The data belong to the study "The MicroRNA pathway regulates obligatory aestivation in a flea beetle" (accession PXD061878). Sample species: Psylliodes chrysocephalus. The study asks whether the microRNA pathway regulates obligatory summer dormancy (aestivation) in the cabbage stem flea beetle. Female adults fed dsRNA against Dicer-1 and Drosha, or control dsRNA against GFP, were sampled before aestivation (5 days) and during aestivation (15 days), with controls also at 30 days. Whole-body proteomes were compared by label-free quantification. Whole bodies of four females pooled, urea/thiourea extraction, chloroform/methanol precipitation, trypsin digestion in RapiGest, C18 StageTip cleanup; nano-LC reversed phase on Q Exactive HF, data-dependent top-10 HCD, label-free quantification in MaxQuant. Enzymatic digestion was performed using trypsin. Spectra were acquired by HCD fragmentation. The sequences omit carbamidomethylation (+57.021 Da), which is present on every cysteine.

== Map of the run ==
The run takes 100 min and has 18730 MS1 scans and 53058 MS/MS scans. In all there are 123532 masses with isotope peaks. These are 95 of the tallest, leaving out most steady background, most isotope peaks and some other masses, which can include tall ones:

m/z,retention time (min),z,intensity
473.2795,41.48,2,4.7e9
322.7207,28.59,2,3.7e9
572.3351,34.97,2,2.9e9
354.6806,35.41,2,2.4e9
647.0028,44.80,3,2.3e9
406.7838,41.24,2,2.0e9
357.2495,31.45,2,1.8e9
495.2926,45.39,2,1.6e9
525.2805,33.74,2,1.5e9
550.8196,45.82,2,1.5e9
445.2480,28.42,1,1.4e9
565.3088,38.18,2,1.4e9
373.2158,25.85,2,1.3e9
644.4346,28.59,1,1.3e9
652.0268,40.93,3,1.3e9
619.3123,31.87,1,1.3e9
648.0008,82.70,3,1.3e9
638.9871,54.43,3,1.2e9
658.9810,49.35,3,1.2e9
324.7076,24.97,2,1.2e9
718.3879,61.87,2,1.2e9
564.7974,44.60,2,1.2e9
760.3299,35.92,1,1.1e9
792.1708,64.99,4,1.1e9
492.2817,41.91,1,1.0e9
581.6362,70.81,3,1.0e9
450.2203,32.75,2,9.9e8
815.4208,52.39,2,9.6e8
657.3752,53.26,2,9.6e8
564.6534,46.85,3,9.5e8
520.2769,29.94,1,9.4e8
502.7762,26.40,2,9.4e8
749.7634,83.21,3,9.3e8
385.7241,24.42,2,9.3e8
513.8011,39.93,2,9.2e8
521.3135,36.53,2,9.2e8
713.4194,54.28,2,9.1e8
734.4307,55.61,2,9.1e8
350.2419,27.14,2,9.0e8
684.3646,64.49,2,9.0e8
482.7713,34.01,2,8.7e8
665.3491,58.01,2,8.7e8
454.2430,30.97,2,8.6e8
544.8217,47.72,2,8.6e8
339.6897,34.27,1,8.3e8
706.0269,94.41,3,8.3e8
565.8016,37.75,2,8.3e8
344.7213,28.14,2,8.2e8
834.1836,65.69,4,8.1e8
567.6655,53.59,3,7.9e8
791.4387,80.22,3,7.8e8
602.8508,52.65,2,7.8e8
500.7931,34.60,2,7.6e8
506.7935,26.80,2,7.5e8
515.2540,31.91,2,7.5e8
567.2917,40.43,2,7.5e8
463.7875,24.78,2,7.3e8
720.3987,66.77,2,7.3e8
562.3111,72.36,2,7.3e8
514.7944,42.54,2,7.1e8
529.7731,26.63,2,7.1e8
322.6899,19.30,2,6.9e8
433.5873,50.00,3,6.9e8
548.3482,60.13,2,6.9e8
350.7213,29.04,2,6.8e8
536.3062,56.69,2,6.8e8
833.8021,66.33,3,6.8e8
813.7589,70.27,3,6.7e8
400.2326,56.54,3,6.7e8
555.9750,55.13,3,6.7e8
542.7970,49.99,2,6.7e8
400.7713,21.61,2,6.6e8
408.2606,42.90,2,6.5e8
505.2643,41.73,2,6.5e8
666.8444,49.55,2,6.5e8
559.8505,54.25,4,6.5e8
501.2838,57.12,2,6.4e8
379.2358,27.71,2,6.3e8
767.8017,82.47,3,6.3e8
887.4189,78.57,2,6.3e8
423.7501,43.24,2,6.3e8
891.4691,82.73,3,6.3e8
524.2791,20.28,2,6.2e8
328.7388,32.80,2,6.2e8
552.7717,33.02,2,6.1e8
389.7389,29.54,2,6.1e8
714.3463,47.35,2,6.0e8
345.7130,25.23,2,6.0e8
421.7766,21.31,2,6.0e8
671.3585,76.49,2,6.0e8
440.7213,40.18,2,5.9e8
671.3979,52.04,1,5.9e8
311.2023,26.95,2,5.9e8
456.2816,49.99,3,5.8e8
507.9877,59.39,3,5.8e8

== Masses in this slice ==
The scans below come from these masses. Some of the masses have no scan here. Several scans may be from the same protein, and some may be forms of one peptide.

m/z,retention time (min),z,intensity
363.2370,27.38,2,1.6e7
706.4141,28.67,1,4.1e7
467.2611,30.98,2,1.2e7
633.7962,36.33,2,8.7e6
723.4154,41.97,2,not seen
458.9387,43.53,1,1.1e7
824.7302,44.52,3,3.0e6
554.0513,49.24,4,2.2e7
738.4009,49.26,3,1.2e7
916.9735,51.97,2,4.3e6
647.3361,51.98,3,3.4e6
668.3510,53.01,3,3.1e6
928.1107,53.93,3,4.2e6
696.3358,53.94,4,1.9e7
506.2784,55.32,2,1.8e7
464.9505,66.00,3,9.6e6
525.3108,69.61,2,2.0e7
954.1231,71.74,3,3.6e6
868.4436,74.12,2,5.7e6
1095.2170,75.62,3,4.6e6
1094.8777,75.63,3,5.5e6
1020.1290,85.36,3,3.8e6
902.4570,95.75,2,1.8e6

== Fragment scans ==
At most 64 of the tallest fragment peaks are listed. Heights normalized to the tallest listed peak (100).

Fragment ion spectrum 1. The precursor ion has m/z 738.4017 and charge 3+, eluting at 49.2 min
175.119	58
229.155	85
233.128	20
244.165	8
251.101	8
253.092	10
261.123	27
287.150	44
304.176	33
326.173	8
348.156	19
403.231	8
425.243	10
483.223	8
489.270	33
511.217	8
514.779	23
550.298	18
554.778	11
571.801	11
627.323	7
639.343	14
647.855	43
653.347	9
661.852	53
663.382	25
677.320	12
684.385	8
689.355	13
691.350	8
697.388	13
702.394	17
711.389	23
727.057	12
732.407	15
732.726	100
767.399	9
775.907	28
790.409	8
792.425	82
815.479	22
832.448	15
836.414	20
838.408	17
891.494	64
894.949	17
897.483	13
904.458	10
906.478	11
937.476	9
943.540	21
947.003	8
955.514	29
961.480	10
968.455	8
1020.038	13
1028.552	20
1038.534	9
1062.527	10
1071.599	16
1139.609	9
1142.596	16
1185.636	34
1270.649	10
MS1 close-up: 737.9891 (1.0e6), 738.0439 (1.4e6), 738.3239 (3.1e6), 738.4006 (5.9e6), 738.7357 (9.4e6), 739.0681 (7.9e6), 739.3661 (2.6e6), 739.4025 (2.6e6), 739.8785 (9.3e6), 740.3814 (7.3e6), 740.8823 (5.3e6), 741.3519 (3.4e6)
Best match: FRPSLTLQQNHVEIFLDR
Confidence: 0.99
From: (S)-3-amino-2-methylpropionate transaminase (PSYICH_LOCUS11877, A0A9P0D638)
Ion assignments: y1+ (175.119); b2-NH3+ (287.150); b2+ (304.176); y3+ (403.231); internal VEIF (489.270); y8++ (514.779); y4+ (550.298); y9++ (571.801); y10-NH3++ (627.323); b11++ (661.852); y5+ (663.382); b6-H2O+ (684.385); y11-NH3++ (691.350); b6+ (702.394); b12++ (711.389); precursor-NH3+++ (732.726); b13-NH3++ (767.399); b13++ (775.907); y6+ (792.425); b7+ (815.479); b14++ (832.448); y7+ (891.494); b8+ (943.540); y16-NH3++ (947.003); y16++ (955.514); b17++ (1020.038); y8+ (1028.552); b9+ (1071.599); y9+ (1142.596); b10+ (1185.636); y10+ (1270.649)

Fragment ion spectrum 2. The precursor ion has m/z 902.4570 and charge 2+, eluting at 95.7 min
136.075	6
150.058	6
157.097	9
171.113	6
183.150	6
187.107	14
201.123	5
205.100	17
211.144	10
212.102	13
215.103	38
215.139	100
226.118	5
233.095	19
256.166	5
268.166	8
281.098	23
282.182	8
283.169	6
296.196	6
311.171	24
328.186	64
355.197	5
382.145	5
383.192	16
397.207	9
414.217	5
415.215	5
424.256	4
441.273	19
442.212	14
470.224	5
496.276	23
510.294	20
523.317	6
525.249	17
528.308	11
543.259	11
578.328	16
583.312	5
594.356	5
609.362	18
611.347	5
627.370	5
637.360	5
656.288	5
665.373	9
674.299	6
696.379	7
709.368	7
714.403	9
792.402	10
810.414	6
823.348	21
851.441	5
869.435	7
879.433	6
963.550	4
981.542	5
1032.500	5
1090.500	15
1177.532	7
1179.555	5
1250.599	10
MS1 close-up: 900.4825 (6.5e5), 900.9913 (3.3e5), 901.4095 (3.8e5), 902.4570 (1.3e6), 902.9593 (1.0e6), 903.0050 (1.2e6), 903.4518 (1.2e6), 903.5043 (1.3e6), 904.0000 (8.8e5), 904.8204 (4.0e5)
Best match: DVLLSVSPGLPNVMTMM
Confidence: 0.99
From: (S)-3-amino-2-methylpropionate transaminase (PSYICH_LOCUS11877, A0A9P0D638)
Ion assignments: y1+ (150.058); a2+ (187.107); b2+ (215.103); internal PGL (268.166); y2+ (281.098); internal PNV (311.171); b3+ (328.186); internal SPGL (355.197); y3+ (382.145); internal LPNV (424.256); b4+ (441.273); internal PNVM (442.212); b5-H2O+ (510.294); b5+ (528.308); internal PNVMT (543.259); internal PGLPNV (578.328); b6-H2O+ (609.362); b6+ (627.370); internal PNVMTM (674.299); b7-H2O+ (696.379); b7+ (714.403); y7+ (823.348); b10-H2O+ (963.550); b10+ (981.542); y10+ (1090.500); y11+ (1177.532)

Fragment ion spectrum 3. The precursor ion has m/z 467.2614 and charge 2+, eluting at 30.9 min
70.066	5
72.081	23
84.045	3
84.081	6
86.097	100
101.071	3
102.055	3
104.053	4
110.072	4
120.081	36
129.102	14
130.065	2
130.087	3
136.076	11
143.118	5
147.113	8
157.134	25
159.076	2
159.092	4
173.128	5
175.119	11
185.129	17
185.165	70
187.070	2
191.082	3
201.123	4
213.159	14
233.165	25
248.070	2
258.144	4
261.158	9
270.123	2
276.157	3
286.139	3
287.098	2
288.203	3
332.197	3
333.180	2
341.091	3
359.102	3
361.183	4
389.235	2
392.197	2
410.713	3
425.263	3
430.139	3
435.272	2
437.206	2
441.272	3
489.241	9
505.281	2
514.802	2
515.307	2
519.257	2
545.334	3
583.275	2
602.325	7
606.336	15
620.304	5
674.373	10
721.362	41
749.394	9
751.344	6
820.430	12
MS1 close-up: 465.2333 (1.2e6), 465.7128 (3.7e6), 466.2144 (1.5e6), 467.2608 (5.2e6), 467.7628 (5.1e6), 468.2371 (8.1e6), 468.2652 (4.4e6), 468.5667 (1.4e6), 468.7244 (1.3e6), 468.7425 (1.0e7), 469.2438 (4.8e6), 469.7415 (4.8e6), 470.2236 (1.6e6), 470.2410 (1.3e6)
Best match: LVDGNFIR
Confidence: 0.85
From: Phospholipid/glycerol acyltransferase domain-containing protein (PSYICH_LOCUS1388, A0A9P0CIE2)
Ion assignments: Imm-V (72.081); Imm-L/I (86.097); Imm-F (120.081); y1+ (175.119); a2+ (185.165); b2+ (213.159); internal FI-CO (233.165); internal FI (261.158); internal DGN (287.098); y2+ (288.203); y6++ (361.183); y3+ (435.272); y5+ (606.336); y6+ (721.362); y7+ (820.430)

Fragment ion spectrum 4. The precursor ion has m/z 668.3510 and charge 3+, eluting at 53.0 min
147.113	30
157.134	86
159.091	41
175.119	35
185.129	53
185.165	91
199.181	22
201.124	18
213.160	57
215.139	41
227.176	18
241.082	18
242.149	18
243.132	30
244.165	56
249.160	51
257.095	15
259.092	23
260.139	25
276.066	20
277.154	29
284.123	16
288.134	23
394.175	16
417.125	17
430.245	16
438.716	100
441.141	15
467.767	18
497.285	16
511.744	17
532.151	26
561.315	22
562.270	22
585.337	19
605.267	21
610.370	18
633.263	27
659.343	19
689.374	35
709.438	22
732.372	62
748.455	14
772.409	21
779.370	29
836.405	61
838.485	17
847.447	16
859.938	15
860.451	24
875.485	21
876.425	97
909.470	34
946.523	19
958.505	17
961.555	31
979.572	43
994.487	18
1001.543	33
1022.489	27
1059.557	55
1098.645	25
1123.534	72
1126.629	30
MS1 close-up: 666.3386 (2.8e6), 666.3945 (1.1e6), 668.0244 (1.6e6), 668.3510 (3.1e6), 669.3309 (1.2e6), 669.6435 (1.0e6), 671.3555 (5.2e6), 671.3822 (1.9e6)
Best match: ALVNRPALGSFPGEYWPK isolated at M+1
Confidence: 0.85
From: (S)-3-amino-2-methylpropionate transaminase (PSYICH_LOCUS11877, A0A9P0D638)
Ion assignments: y1+ (147.113); a2+ (157.134); Imm-W (159.091); b2+ (185.129); internal ALG (242.149); y2+ (244.165); internal PGE (284.123); y3+ (430.245); y7++ (438.716); internal PGEYW (633.263); y6+ (779.370); y15++ (859.938); y7+ (876.425); y16++ (909.470); b10-H2O+ (961.555); b10+ (979.572); a11+ (1098.645); b11+ (1126.629)

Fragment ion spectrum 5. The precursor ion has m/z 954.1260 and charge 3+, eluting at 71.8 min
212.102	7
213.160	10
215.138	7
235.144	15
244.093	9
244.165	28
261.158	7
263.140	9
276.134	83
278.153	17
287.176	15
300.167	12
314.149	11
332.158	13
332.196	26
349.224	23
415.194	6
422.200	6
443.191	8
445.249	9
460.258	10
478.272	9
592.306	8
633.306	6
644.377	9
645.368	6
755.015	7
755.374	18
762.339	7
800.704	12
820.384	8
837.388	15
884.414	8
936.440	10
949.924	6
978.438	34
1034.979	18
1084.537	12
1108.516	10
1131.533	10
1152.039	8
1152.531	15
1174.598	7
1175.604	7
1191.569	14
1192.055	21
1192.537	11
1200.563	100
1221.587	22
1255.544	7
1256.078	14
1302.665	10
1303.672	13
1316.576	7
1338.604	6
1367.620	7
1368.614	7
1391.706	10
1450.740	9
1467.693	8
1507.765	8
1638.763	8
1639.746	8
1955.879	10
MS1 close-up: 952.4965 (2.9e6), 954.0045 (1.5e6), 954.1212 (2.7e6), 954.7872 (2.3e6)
Best match: unidentified

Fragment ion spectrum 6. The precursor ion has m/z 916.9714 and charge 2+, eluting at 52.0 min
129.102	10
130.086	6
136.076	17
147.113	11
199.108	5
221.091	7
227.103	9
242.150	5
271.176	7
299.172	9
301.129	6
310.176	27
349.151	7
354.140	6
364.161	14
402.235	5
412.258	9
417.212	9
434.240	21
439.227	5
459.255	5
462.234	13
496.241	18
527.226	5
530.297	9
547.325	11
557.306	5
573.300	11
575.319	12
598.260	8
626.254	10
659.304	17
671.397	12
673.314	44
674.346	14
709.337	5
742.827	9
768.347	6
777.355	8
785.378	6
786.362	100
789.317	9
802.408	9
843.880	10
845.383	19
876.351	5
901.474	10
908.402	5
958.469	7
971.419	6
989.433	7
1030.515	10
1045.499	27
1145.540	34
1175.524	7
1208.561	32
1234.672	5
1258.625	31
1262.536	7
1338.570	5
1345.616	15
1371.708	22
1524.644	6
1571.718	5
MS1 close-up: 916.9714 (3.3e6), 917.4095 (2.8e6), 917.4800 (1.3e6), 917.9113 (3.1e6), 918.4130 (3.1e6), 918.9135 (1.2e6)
Best match: YGAGLLIDEVQTGGGPTGK
Confidence: 0.99
From: (S)-3-amino-2-methylpropionate transaminase (PSYICH_LOCUS11877, A0A9P0D638)
Ion assignments: y1-H2O+ (129.102); y1-NH3+ (130.086); Imm-Y (136.076); y1+ (147.113); b2+ (221.091); internal AGL (242.150); internal GAGL (299.172); b4+ (349.151); y4+ (402.235); a5+ (434.240); y5+ (459.255); b5+ (462.234); a6+ (547.325); b6-H2O+ (557.306); y7+ (573.300); b6+ (575.319); y8+ (674.346); y9-NH3+ (785.378); y9+ (802.408); y10+ (901.474); y11+ (1030.515); y12+ (1145.540); y13+ (1258.625); y14+ (1371.708)
Probably mixed in: FDPEHYSIWYGEYK, charge 2, m/z 917.41; its peaks: y2+ (310.176); y4+ (496.241); b5+ (626.254); y5+ (659.304); b6+ (789.317); y6+ (845.383); b7+ (876.351); y7+ (958.469); b8+ (989.433); y8+ (1045.499); y9+ (1208.561); b10+ (1338.570); y10+ (1345.616); b12+ (1524.644); y12+ (1571.718)

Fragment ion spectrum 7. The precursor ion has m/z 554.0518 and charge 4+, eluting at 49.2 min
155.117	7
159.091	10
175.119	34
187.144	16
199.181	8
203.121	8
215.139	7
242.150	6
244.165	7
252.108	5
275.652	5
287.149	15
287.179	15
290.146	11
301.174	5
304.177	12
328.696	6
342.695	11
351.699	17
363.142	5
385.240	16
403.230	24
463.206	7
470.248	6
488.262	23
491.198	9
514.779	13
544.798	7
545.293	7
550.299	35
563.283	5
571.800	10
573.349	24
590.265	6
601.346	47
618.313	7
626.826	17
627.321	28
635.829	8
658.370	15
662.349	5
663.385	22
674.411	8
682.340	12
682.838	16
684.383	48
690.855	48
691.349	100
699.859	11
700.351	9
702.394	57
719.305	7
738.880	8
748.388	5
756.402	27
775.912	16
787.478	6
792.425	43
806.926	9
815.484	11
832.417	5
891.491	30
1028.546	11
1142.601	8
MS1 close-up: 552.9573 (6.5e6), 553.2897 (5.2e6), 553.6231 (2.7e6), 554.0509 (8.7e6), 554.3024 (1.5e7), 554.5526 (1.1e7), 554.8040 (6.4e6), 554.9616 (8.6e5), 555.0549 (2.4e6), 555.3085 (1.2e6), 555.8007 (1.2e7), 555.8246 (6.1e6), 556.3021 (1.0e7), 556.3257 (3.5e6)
The same neutral mass as scan 1, in a different charge state and at about the same time. Shared peaks include that scan's y4+, y5+, y6+, y7+, y8+, y8++, y9+ and y9++.
Best match: FRPSLTLQQNHVEIFLDR
Confidence: 0.99
From: (S)-3-amino-2-methylpropionate transaminase (PSYICH_LOCUS11877, A0A9P0D638)
Ion assignments: y1+ (175.119); internal LT-CO (187.144); internal LT (215.139); internal LQ (242.150); internal NH (252.108); y4++ (275.652); b2-NH3+ (287.149); y2+ (290.146); b5++ (301.174); b2+ (304.177); b6-H2O++ (342.695); b6++ (351.699); y3+ (403.230); b4-H2O+ (470.248); b4+ (488.262); y8++ (514.779); y4+ (550.299); y9-NH3++ (563.283); y9++ (571.800); a5+ (573.349); b5+ (601.346); y10-H2O++ (626.826); y10-NH3++ (627.321); y10++ (635.829); y5+ (663.385); b6-H2O+ (684.383); y11-H2O++ (690.855); y11-NH3++ (691.349); y11++ (699.859); b6+ (702.394); y12++ (756.402); b13++ (775.912); a7+ (787.478); y6+ (792.425); y13++ (806.926); b7+ (815.484); y7+ (891.491); y8+ (1028.546); y9+ (1142.601)

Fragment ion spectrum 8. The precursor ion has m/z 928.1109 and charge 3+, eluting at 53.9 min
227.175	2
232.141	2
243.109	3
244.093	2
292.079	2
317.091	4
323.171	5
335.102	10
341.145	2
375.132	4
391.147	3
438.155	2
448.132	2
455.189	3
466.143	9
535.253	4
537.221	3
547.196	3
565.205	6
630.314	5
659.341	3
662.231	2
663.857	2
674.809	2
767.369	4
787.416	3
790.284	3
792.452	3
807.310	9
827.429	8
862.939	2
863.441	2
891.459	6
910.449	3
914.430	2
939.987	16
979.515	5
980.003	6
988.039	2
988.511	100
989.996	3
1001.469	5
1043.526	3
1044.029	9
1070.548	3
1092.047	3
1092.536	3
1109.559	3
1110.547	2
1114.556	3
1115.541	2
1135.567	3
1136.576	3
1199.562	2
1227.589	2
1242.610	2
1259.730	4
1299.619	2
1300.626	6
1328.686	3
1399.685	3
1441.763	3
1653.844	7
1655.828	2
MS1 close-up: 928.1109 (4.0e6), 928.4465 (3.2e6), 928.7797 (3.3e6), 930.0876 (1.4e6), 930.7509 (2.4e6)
Best match: SSCMVNQPPGAPDLTLLSFHGGFHGR
Confidence: 0.99
From: (S)-3-amino-2-methylpropionate transaminase (PSYICH_LOCUS11877, A0A9P0D638)
Ion assignments: internal LL (227.175); y2+ (232.141); internal NQ (243.109); internal CM (292.079); b3-H2O+ (317.091); internal QPP (323.171); b3+ (335.102); internal GAPD (341.145); internal CMV (391.147); b4-H2O+ (448.132); b4+ (466.143); internal PPGAPD (535.253); b5-H2O+ (547.196); b5+ (565.205); y6+ (630.314); b6-NH3+ (662.231); y7+ (767.369); b7-NH3+ (790.284); b7+ (807.310); y15++ (827.429); y16++ (862.939); y16++ 13C (863.441); y17++ (891.459); y8+ (914.430); y18++ (939.987); y19-H2O++ (979.515); y19-NH3++ (980.003); y19++ (988.511); y9+ (1001.469); y20-H2O++ (1043.526); y20-NH3++ (1044.029); y21++ (1109.559); y10+ (1114.556); y12+ (1328.686); y13+ (1441.763); y15+ (1653.844)

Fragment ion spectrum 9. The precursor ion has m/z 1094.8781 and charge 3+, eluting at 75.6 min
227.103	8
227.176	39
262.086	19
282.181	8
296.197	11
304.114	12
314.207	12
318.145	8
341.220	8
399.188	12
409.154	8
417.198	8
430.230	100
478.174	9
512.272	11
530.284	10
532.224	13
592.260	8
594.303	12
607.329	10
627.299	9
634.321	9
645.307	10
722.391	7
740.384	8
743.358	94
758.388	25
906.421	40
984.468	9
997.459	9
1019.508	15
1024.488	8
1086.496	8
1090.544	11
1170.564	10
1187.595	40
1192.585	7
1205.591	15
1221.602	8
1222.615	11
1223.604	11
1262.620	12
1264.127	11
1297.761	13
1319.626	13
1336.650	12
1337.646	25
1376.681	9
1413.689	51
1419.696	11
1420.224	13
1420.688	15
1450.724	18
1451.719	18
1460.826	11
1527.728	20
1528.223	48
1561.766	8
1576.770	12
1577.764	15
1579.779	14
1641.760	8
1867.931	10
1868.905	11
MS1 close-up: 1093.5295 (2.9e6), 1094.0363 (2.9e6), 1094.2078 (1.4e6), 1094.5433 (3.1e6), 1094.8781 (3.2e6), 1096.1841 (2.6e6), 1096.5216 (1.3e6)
Best match: IISESLDIAEYLNDKYPEPALYPTDPDAK isolated at M+2
Confidence: 0.99
From: Uncharacterized protein (PSYICH_LOCUS5201, A0A9P0CTB8)
Ion assignments: internal PE (227.103); b2+ (227.176); internal PAL (282.181); b3-H2O+ (296.197); internal SES (304.114); b3+ (314.207); internal ISES (417.198); y4+ (430.230); b5-H2O+ (512.272); b5+ (530.284); y11++ (594.303); b7-H2O+ (740.384); y7+ (743.358); b7+ (758.388); y8+ (906.421); y9+ (1019.508); y10+ (1090.544); y11-NH3+ (1170.564); y11+ (1187.595); y23++ (1319.626); y13+ (1413.689); y25++ (1419.696); y27++ (1527.728); y27++ 13C (1528.223); b14+ (1576.770); b14+ 13C (1577.764); b16+ (1867.931)

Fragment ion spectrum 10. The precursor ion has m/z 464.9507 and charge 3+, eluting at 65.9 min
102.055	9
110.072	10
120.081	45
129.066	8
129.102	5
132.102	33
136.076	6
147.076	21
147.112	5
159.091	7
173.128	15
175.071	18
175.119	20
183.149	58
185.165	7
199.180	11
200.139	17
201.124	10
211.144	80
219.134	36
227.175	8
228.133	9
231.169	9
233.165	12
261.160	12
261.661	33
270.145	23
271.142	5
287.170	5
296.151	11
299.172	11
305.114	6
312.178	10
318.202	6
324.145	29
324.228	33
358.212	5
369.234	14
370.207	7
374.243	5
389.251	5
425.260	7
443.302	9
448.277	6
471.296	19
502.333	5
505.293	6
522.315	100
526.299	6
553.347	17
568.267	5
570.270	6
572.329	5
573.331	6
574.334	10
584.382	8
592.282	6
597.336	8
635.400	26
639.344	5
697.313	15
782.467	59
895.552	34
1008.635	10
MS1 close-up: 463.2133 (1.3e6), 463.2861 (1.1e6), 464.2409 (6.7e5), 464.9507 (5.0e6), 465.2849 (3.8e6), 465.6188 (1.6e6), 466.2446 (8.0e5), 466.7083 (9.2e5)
Best match: SSLPLIFLPLHR
Confidence: 0.99
From: Phospholipid/glycerol acyltransferase domain-containing protein (PSYICH_LOCUS1388, A0A9P0CIE2)
Ion assignments: Imm-H (110.072); Imm-F (120.081); a2+ (147.076); internal SL-CO (173.128); b2+ (175.071); y1+ (175.119); internal LP-CO (183.149); internal LI-CO (199.180); internal SL (201.124); internal LP (211.144); internal LI (227.175); internal IF-CO (233.165); internal IF (261.160); y4++ (261.661); b3-H2O+ (270.145); y2+ (312.178); y5++ (318.202); internal LPL (324.228); internal FLP (358.212); y9+++ (369.234); internal LIF (374.243); y3+ (425.260); y7++ (448.277); internal PLIF (471.296); y4-NH3+ (505.293); y4+ (522.315); y9++ (553.347); internal PLIFL (584.382); y5+ (635.400); y6+ (782.467); y7+ (895.552); y8+ (1008.635)

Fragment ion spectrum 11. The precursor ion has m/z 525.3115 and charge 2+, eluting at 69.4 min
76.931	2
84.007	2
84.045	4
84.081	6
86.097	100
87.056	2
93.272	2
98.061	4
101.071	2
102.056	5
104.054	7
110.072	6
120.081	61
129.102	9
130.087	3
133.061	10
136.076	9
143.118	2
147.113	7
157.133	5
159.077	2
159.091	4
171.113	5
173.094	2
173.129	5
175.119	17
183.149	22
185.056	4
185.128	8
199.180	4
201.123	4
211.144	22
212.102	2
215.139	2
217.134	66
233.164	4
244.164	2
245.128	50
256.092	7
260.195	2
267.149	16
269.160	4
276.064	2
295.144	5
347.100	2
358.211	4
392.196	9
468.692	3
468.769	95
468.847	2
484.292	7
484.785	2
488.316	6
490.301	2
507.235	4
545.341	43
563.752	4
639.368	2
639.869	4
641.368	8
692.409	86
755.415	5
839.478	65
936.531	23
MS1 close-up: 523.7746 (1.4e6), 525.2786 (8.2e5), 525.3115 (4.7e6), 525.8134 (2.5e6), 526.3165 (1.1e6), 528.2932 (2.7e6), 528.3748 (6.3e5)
Best match: IPFFGSLLR
Confidence: 0.99
From: Phospholipid/glycerol acyltransferase domain-containing protein (PSYICH_LOCUS1388, A0A9P0CIE2)
Ion assignments: Imm-L/I (86.097); Imm-F (120.081); internal SL-CO (173.129); y1+ (175.119); a2+ (183.149); internal SL (201.123); b2+ (211.144); internal PF-CO (217.134); internal PF (245.128); internal FF-CO (267.149); internal FF (295.144); b3+ (358.211); internal PFF (392.196); y8++ (468.769); y4+ (488.316); y5+ (545.341); y6+ (692.409); y7+ (839.478); y8+ (936.531)

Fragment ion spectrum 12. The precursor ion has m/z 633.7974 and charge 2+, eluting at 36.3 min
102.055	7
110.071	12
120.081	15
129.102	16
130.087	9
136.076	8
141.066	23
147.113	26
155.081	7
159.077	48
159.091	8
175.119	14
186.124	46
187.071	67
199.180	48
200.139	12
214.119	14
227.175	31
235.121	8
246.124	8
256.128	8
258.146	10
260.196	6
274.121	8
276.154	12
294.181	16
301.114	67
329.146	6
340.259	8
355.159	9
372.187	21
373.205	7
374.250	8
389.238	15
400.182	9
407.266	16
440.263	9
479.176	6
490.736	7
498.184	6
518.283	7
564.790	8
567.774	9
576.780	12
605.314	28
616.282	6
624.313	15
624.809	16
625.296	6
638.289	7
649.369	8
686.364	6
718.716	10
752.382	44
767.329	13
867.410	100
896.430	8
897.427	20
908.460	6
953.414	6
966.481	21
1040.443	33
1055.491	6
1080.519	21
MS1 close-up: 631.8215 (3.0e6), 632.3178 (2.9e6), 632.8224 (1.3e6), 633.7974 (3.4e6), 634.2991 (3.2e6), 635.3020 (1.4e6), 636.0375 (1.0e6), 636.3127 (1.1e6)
Best match: GENVDFSELEK
Confidence: 0.99
From: (S)-3-amino-2-methylpropionate transaminase (PSYICH_LOCUS11877, A0A9P0D638)
Ion assignments: Imm-E (102.055); Imm-F (120.081); y1-H2O+ (129.102); y1-NH3+ (130.087); y1+ (147.113); a2+ (159.077); internal NV-CO (186.124); b2+ (187.071); internal NV (214.119); y2-H2O+ (258.146); y2+ (276.154); b3+ (301.114); internal NVD (329.146); a4+ (372.187); y3+ (389.238); b4+ (400.182); internal DFSE (479.176); b5-NH3+ (498.184); y4+ (518.283); y5+ (605.314); y6+ (752.382); y7+ (867.410); y8+ (966.481); y9+ (1080.519)
Probably mixed in: LISWEEGNYR, charge 2, m/z 633.81; its peaks: y1+ (175.119); b2+ (227.175); y5+ (638.289); y6+ (767.329); y7+ (953.414); y8+ (1040.443)

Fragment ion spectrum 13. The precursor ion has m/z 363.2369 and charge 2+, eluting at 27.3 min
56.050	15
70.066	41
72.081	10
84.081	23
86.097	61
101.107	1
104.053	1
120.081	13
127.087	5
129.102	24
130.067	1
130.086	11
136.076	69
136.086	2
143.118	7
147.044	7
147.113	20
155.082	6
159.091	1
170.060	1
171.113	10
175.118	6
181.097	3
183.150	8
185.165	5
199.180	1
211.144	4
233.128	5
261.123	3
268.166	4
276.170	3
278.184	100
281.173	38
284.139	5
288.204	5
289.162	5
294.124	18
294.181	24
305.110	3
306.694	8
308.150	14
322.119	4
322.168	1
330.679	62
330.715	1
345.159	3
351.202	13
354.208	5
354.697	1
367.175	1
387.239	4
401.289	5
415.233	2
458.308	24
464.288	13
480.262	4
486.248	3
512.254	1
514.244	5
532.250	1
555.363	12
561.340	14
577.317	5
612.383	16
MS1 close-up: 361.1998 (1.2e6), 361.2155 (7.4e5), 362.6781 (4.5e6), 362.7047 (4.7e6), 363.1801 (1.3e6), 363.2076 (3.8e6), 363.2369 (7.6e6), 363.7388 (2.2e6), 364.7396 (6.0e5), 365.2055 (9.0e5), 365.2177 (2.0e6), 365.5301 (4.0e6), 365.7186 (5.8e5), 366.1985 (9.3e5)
Best match: LGPGLIR
Confidence: 0.99
From: Phospholipid/glycerol acyltransferase domain-containing protein (PSYICH_LOCUS1388, A0A9P0CIE2)
Ion assignments: Imm-P (70.066); Imm-L/I (86.097); a2+ (143.118); b2+ (171.113); y1+ (175.118); b3+ (268.166); y5++ (278.184); y2+ (288.204); y6++ (306.694); y3+ (401.289); y4+ (458.308); y5+ (555.363); y6+ (612.383)

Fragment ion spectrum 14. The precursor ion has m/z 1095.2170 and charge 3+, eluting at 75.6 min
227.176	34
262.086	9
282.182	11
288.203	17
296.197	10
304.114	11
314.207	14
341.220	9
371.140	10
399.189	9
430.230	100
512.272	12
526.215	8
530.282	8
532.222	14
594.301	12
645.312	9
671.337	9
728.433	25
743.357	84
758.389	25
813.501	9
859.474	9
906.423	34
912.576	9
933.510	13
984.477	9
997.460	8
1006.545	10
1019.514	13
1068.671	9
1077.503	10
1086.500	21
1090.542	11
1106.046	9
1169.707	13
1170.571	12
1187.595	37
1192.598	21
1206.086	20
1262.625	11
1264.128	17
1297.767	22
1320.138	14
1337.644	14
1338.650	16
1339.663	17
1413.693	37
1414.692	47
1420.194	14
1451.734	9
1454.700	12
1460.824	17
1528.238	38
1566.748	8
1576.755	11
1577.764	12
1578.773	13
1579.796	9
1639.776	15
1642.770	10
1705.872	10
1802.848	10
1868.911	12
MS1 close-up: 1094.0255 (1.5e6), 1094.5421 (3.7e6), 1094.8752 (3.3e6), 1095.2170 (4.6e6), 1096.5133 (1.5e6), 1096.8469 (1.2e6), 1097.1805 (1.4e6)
Best match: IISESLDIAEYLN[Deamidated]DKYPEPALYPTDPDAK isolated at M+2
Confidence: 0.90
From: Uncharacterized protein (PSYICH_LOCUS5201, A0A9P0CTB8)
Ion assignments: b2+ (227.176); internal PAL (282.182); b3-H2O+ (296.197); internal SES (304.114); b3+ (314.207); y4+ (430.230); b5-H2O+ (512.272); internal PTDPD (526.215); b5+ (530.282); y11++ (594.301); internal PEPALY (671.337); y7+ (743.357); b7+ (758.389); y8+ (906.423); y9+ (1019.514); y10+ (1090.542); y19++ (1106.046); y20++ (1170.571); y11+ (1187.595); y21++ (1206.086); y22++ (1262.625); y23++ (1320.138); y13+ (1413.693); y13+ 13C (1414.692); y25++ (1420.194); y27++ (1528.238); y14+ (1576.755); b14+ (1577.764); b14+ 13C (1578.773); b15+ (1705.872); y16-NH3+ (1802.848); b16+ (1868.911)

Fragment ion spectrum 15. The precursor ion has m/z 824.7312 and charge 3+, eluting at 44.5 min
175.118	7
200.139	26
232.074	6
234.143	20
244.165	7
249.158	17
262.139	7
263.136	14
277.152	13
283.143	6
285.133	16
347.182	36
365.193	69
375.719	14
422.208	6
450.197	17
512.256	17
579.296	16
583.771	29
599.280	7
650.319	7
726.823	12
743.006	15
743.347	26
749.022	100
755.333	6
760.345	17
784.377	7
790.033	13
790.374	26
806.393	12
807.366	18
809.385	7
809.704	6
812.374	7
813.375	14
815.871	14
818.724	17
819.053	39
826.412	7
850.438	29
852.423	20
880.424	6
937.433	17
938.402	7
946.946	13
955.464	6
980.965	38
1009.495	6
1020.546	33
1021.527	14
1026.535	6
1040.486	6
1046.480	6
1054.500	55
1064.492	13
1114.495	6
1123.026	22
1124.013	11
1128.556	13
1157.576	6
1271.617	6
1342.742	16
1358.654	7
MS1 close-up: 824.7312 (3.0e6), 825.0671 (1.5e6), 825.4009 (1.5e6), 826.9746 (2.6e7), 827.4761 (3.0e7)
Best match: not identified

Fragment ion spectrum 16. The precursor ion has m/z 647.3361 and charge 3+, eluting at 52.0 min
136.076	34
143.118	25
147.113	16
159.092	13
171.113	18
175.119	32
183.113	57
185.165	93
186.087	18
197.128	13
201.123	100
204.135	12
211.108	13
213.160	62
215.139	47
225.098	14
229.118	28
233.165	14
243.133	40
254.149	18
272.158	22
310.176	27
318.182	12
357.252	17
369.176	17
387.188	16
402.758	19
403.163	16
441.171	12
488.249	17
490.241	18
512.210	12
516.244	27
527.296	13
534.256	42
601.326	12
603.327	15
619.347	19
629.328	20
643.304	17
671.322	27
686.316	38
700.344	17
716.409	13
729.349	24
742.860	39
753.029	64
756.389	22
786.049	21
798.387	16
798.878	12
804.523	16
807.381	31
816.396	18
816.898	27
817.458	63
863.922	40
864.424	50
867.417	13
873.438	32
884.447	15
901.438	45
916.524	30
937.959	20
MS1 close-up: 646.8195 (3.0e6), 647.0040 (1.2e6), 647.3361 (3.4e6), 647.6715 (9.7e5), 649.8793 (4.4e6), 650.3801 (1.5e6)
Best match: no peptide assigned

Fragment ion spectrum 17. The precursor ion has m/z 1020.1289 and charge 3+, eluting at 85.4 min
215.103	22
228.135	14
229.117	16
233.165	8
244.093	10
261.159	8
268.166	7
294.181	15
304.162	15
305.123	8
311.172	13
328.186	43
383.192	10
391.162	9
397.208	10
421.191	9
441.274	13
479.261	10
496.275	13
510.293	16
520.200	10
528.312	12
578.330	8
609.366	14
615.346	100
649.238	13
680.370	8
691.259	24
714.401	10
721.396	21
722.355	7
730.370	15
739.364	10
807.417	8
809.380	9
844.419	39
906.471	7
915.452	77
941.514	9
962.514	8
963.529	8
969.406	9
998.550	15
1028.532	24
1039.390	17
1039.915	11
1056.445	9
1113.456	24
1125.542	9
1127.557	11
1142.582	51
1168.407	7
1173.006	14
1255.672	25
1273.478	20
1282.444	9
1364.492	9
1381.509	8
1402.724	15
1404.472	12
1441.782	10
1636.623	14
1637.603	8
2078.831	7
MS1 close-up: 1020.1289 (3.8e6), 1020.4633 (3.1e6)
Compared with scan 2, this peptide measures about 1254.47 Da heavier. Recurring here: that scan's b2+, b3+, b4+, b5+ and b7+. Shifted by that mass: scan 2's y3+ to 1636.623 (y14+ here).
Best match: DVLLSVSPGLPNVMTMMCGSCSNENAFK
Confidence: 0.99
From: (S)-3-amino-2-methylpropionate transaminase (PSYICH_LOCUS11877, A0A9P0D638)
Ion assignments: b2+ (215.103); internal PGL (268.166); y2+ (294.181); internal PNV (311.172); b3+ (328.186); b4+ (441.274); y4+ (479.261); b5-H2O+ (510.293); b5+ (528.312); internal PGLPNV (578.330); b6-H2O+ (609.366); b7+ (714.401); y6+ (722.355); y7+ (809.380); y8+ (969.406); y9+ (1056.445); y10+ (1113.456); y21++ (1173.006); y11+ (1273.478); y14+ (1636.623)

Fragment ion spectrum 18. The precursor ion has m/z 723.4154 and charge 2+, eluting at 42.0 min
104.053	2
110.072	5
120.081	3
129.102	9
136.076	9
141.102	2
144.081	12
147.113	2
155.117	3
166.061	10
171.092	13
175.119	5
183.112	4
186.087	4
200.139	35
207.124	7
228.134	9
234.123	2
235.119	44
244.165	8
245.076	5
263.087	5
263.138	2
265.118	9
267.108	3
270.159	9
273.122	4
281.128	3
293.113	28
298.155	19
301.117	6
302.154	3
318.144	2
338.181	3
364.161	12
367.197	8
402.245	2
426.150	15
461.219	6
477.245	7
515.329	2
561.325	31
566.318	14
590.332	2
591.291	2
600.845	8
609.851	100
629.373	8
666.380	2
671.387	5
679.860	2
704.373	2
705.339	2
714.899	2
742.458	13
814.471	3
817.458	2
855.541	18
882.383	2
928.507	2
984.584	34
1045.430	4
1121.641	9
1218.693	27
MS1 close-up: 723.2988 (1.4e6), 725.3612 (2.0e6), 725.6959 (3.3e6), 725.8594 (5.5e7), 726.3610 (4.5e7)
Best match: NIPHEIININLR
Confidence: 0.99
From: Uncharacterized protein (PSYICH_LOCUS5201, A0A9P0CTB8)
Ion assignments: Imm-H (110.072); y1+ (175.119); a2+ (200.139); internal PH-CO (207.124); b2+ (228.134); internal PH (235.119); internal HE (267.108); internal PHE (364.161); y3+ (402.245); internal IPHE (477.245); y4+ (515.329); y9++ (561.325); internal PHEII (590.332); b5+ (591.291); y10-H2O++ (600.845); y10++ (609.851); y5+ (629.373); b6+ (704.373); precursor-NH3++ (714.899); y6+ (742.458); b7+ (817.458); y7+ (855.541); y8+ (984.584); y9+ (1121.641); y10+ (1218.693)

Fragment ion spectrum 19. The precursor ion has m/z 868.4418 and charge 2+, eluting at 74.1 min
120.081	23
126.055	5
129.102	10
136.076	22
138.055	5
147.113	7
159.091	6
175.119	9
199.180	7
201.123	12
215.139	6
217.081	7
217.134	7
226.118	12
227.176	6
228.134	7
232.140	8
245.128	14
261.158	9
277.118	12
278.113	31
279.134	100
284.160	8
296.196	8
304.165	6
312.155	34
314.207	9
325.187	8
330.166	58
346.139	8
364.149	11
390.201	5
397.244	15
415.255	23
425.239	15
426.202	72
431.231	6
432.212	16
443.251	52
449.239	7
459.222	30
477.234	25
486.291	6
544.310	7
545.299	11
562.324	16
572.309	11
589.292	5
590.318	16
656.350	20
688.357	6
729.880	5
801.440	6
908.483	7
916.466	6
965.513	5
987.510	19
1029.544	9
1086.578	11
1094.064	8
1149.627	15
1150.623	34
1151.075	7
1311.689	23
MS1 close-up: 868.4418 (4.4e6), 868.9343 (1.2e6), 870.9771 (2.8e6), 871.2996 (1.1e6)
Best match: YNFPQVADLVLQ[Deamidated]DGR
Confidence: 0.85
From: Phospholipid/glycerol acyltransferase domain-containing protein (PSYICH_LOCUS1388, A0A9P0CIE2)
Ion assignments: Imm-F (120.081); Imm-Y (136.076); y1+ (175.119); y2+ (232.140); b2+ (278.113); y5+ (589.292); y12++ (656.350); y6+ (688.357); y13++ (729.880); y7+ (801.440); y8+ (916.466); y9+ (987.510); y10+ (1086.578); y12+ (1311.689)

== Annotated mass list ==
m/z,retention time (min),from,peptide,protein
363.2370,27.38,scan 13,LGPGLIR,Phospholipid/glycerol acyltransferase domain-containing protein (A0A9P0CIE2)
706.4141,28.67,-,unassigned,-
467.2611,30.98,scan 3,LVDGNFIR,Phospholipid/glycerol acyltransferase domain-containing protein (A0A9P0CIE2)
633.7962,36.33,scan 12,GENVDFSELEK,(S)-3-amino-2-methylpropionate transaminase (A0A9P0D638)
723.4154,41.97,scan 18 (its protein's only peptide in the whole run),NIPHEIININLR,Uncharacterized protein (A0A9P0CTB8) (rests on one peptide)
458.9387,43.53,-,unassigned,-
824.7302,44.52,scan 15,unassigned,-
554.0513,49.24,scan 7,FRPSLTLQQNHVEIFLDR,(S)-3-amino-2-methylpropionate transaminase (A0A9P0D638)
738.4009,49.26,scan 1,FRPSLTLQQNHVEIFLDR,(S)-3-amino-2-methylpropionate transaminase (A0A9P0D638)
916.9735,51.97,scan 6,YGAGLLIDEVQTGGGPTGK,(S)-3-amino-2-methylpropionate transaminase (A0A9P0D638)
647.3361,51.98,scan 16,unassigned,-
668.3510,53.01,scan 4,ALVNRPALGSFPGEYWPK isolated at M+1,(S)-3-amino-2-methylpropionate transaminase (A0A9P0D638)
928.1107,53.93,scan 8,SSCMVNQPPGAPDLTLLSFHGGFHGR,(S)-3-amino-2-methylpropionate transaminase (A0A9P0D638)
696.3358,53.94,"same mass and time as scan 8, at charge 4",SSCMVNQPPGAPDLTLLSFHGGFHGR,(S)-3-amino-2-methylpropionate transaminase (A0A9P0D638)
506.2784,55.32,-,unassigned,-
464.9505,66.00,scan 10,SSLPLIFLPLHR,Phospholipid/glycerol acyltransferase domain-containing protein (A0A9P0CIE2)
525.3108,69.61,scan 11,IPFFGSLLR,Phospholipid/glycerol acyltransferase domain-containing protein (A0A9P0CIE2)
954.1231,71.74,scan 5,unassigned,-
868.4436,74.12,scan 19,YNFPQVADLVLQ[Deamidated]DGR,Phospholipid/glycerol acyltransferase domain-containing protein (A0A9P0CIE2)
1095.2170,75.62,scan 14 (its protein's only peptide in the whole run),IISESLDIAEYLN[Deamidated]DKYPEPALYPTDPDAK isolated at M+2,Uncharacterized protein (A0A9P0CTB8) (rests on one peptide)
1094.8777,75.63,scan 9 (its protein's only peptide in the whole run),IISESLDIAEYLNDKYPEPALYPTDPDAK isolated at M+2,Uncharacterized protein (A0A9P0CTB8) (rests on one peptide)
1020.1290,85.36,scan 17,DVLLSVSPGLPNVMTMMCGSCSNENAFK,(S)-3-amino-2-methylpropionate transaminase (A0A9P0D638)
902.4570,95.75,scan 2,DVLLSVSPGLPNVMTMM,(S)-3-amino-2-methylpropionate transaminase (A0A9P0D638)

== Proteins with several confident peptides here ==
- Scans 1, 2, 4, 6, 7, 8, 12 and 17: 7 peptides of (S)-3-amino-2-methylpropionate transaminase (PSYICH_LOCUS11877, A0A9P0D638). These scans cover residues 114-131, 135-162, 174-210, 309-327 and 464-481 of its 490 residues.
- Scans 3, 10, 11, 13 and 19: 5 peptides of Phospholipid/glycerol acyltransferase domain-containing protein (PSYICH_LOCUS1388, A0A9P0CIE2). These scans cover residues 198-212, 297-308, 338-346, 435-442 and 604-610 of its 869 residues.
- Scans 9, 14 and 18: 2 peptides of Uncharacterized protein (PSYICH_LOCUS5201, A0A9P0CTB8). These scans cover residues 67-78 and 102-130 of its 268 residues.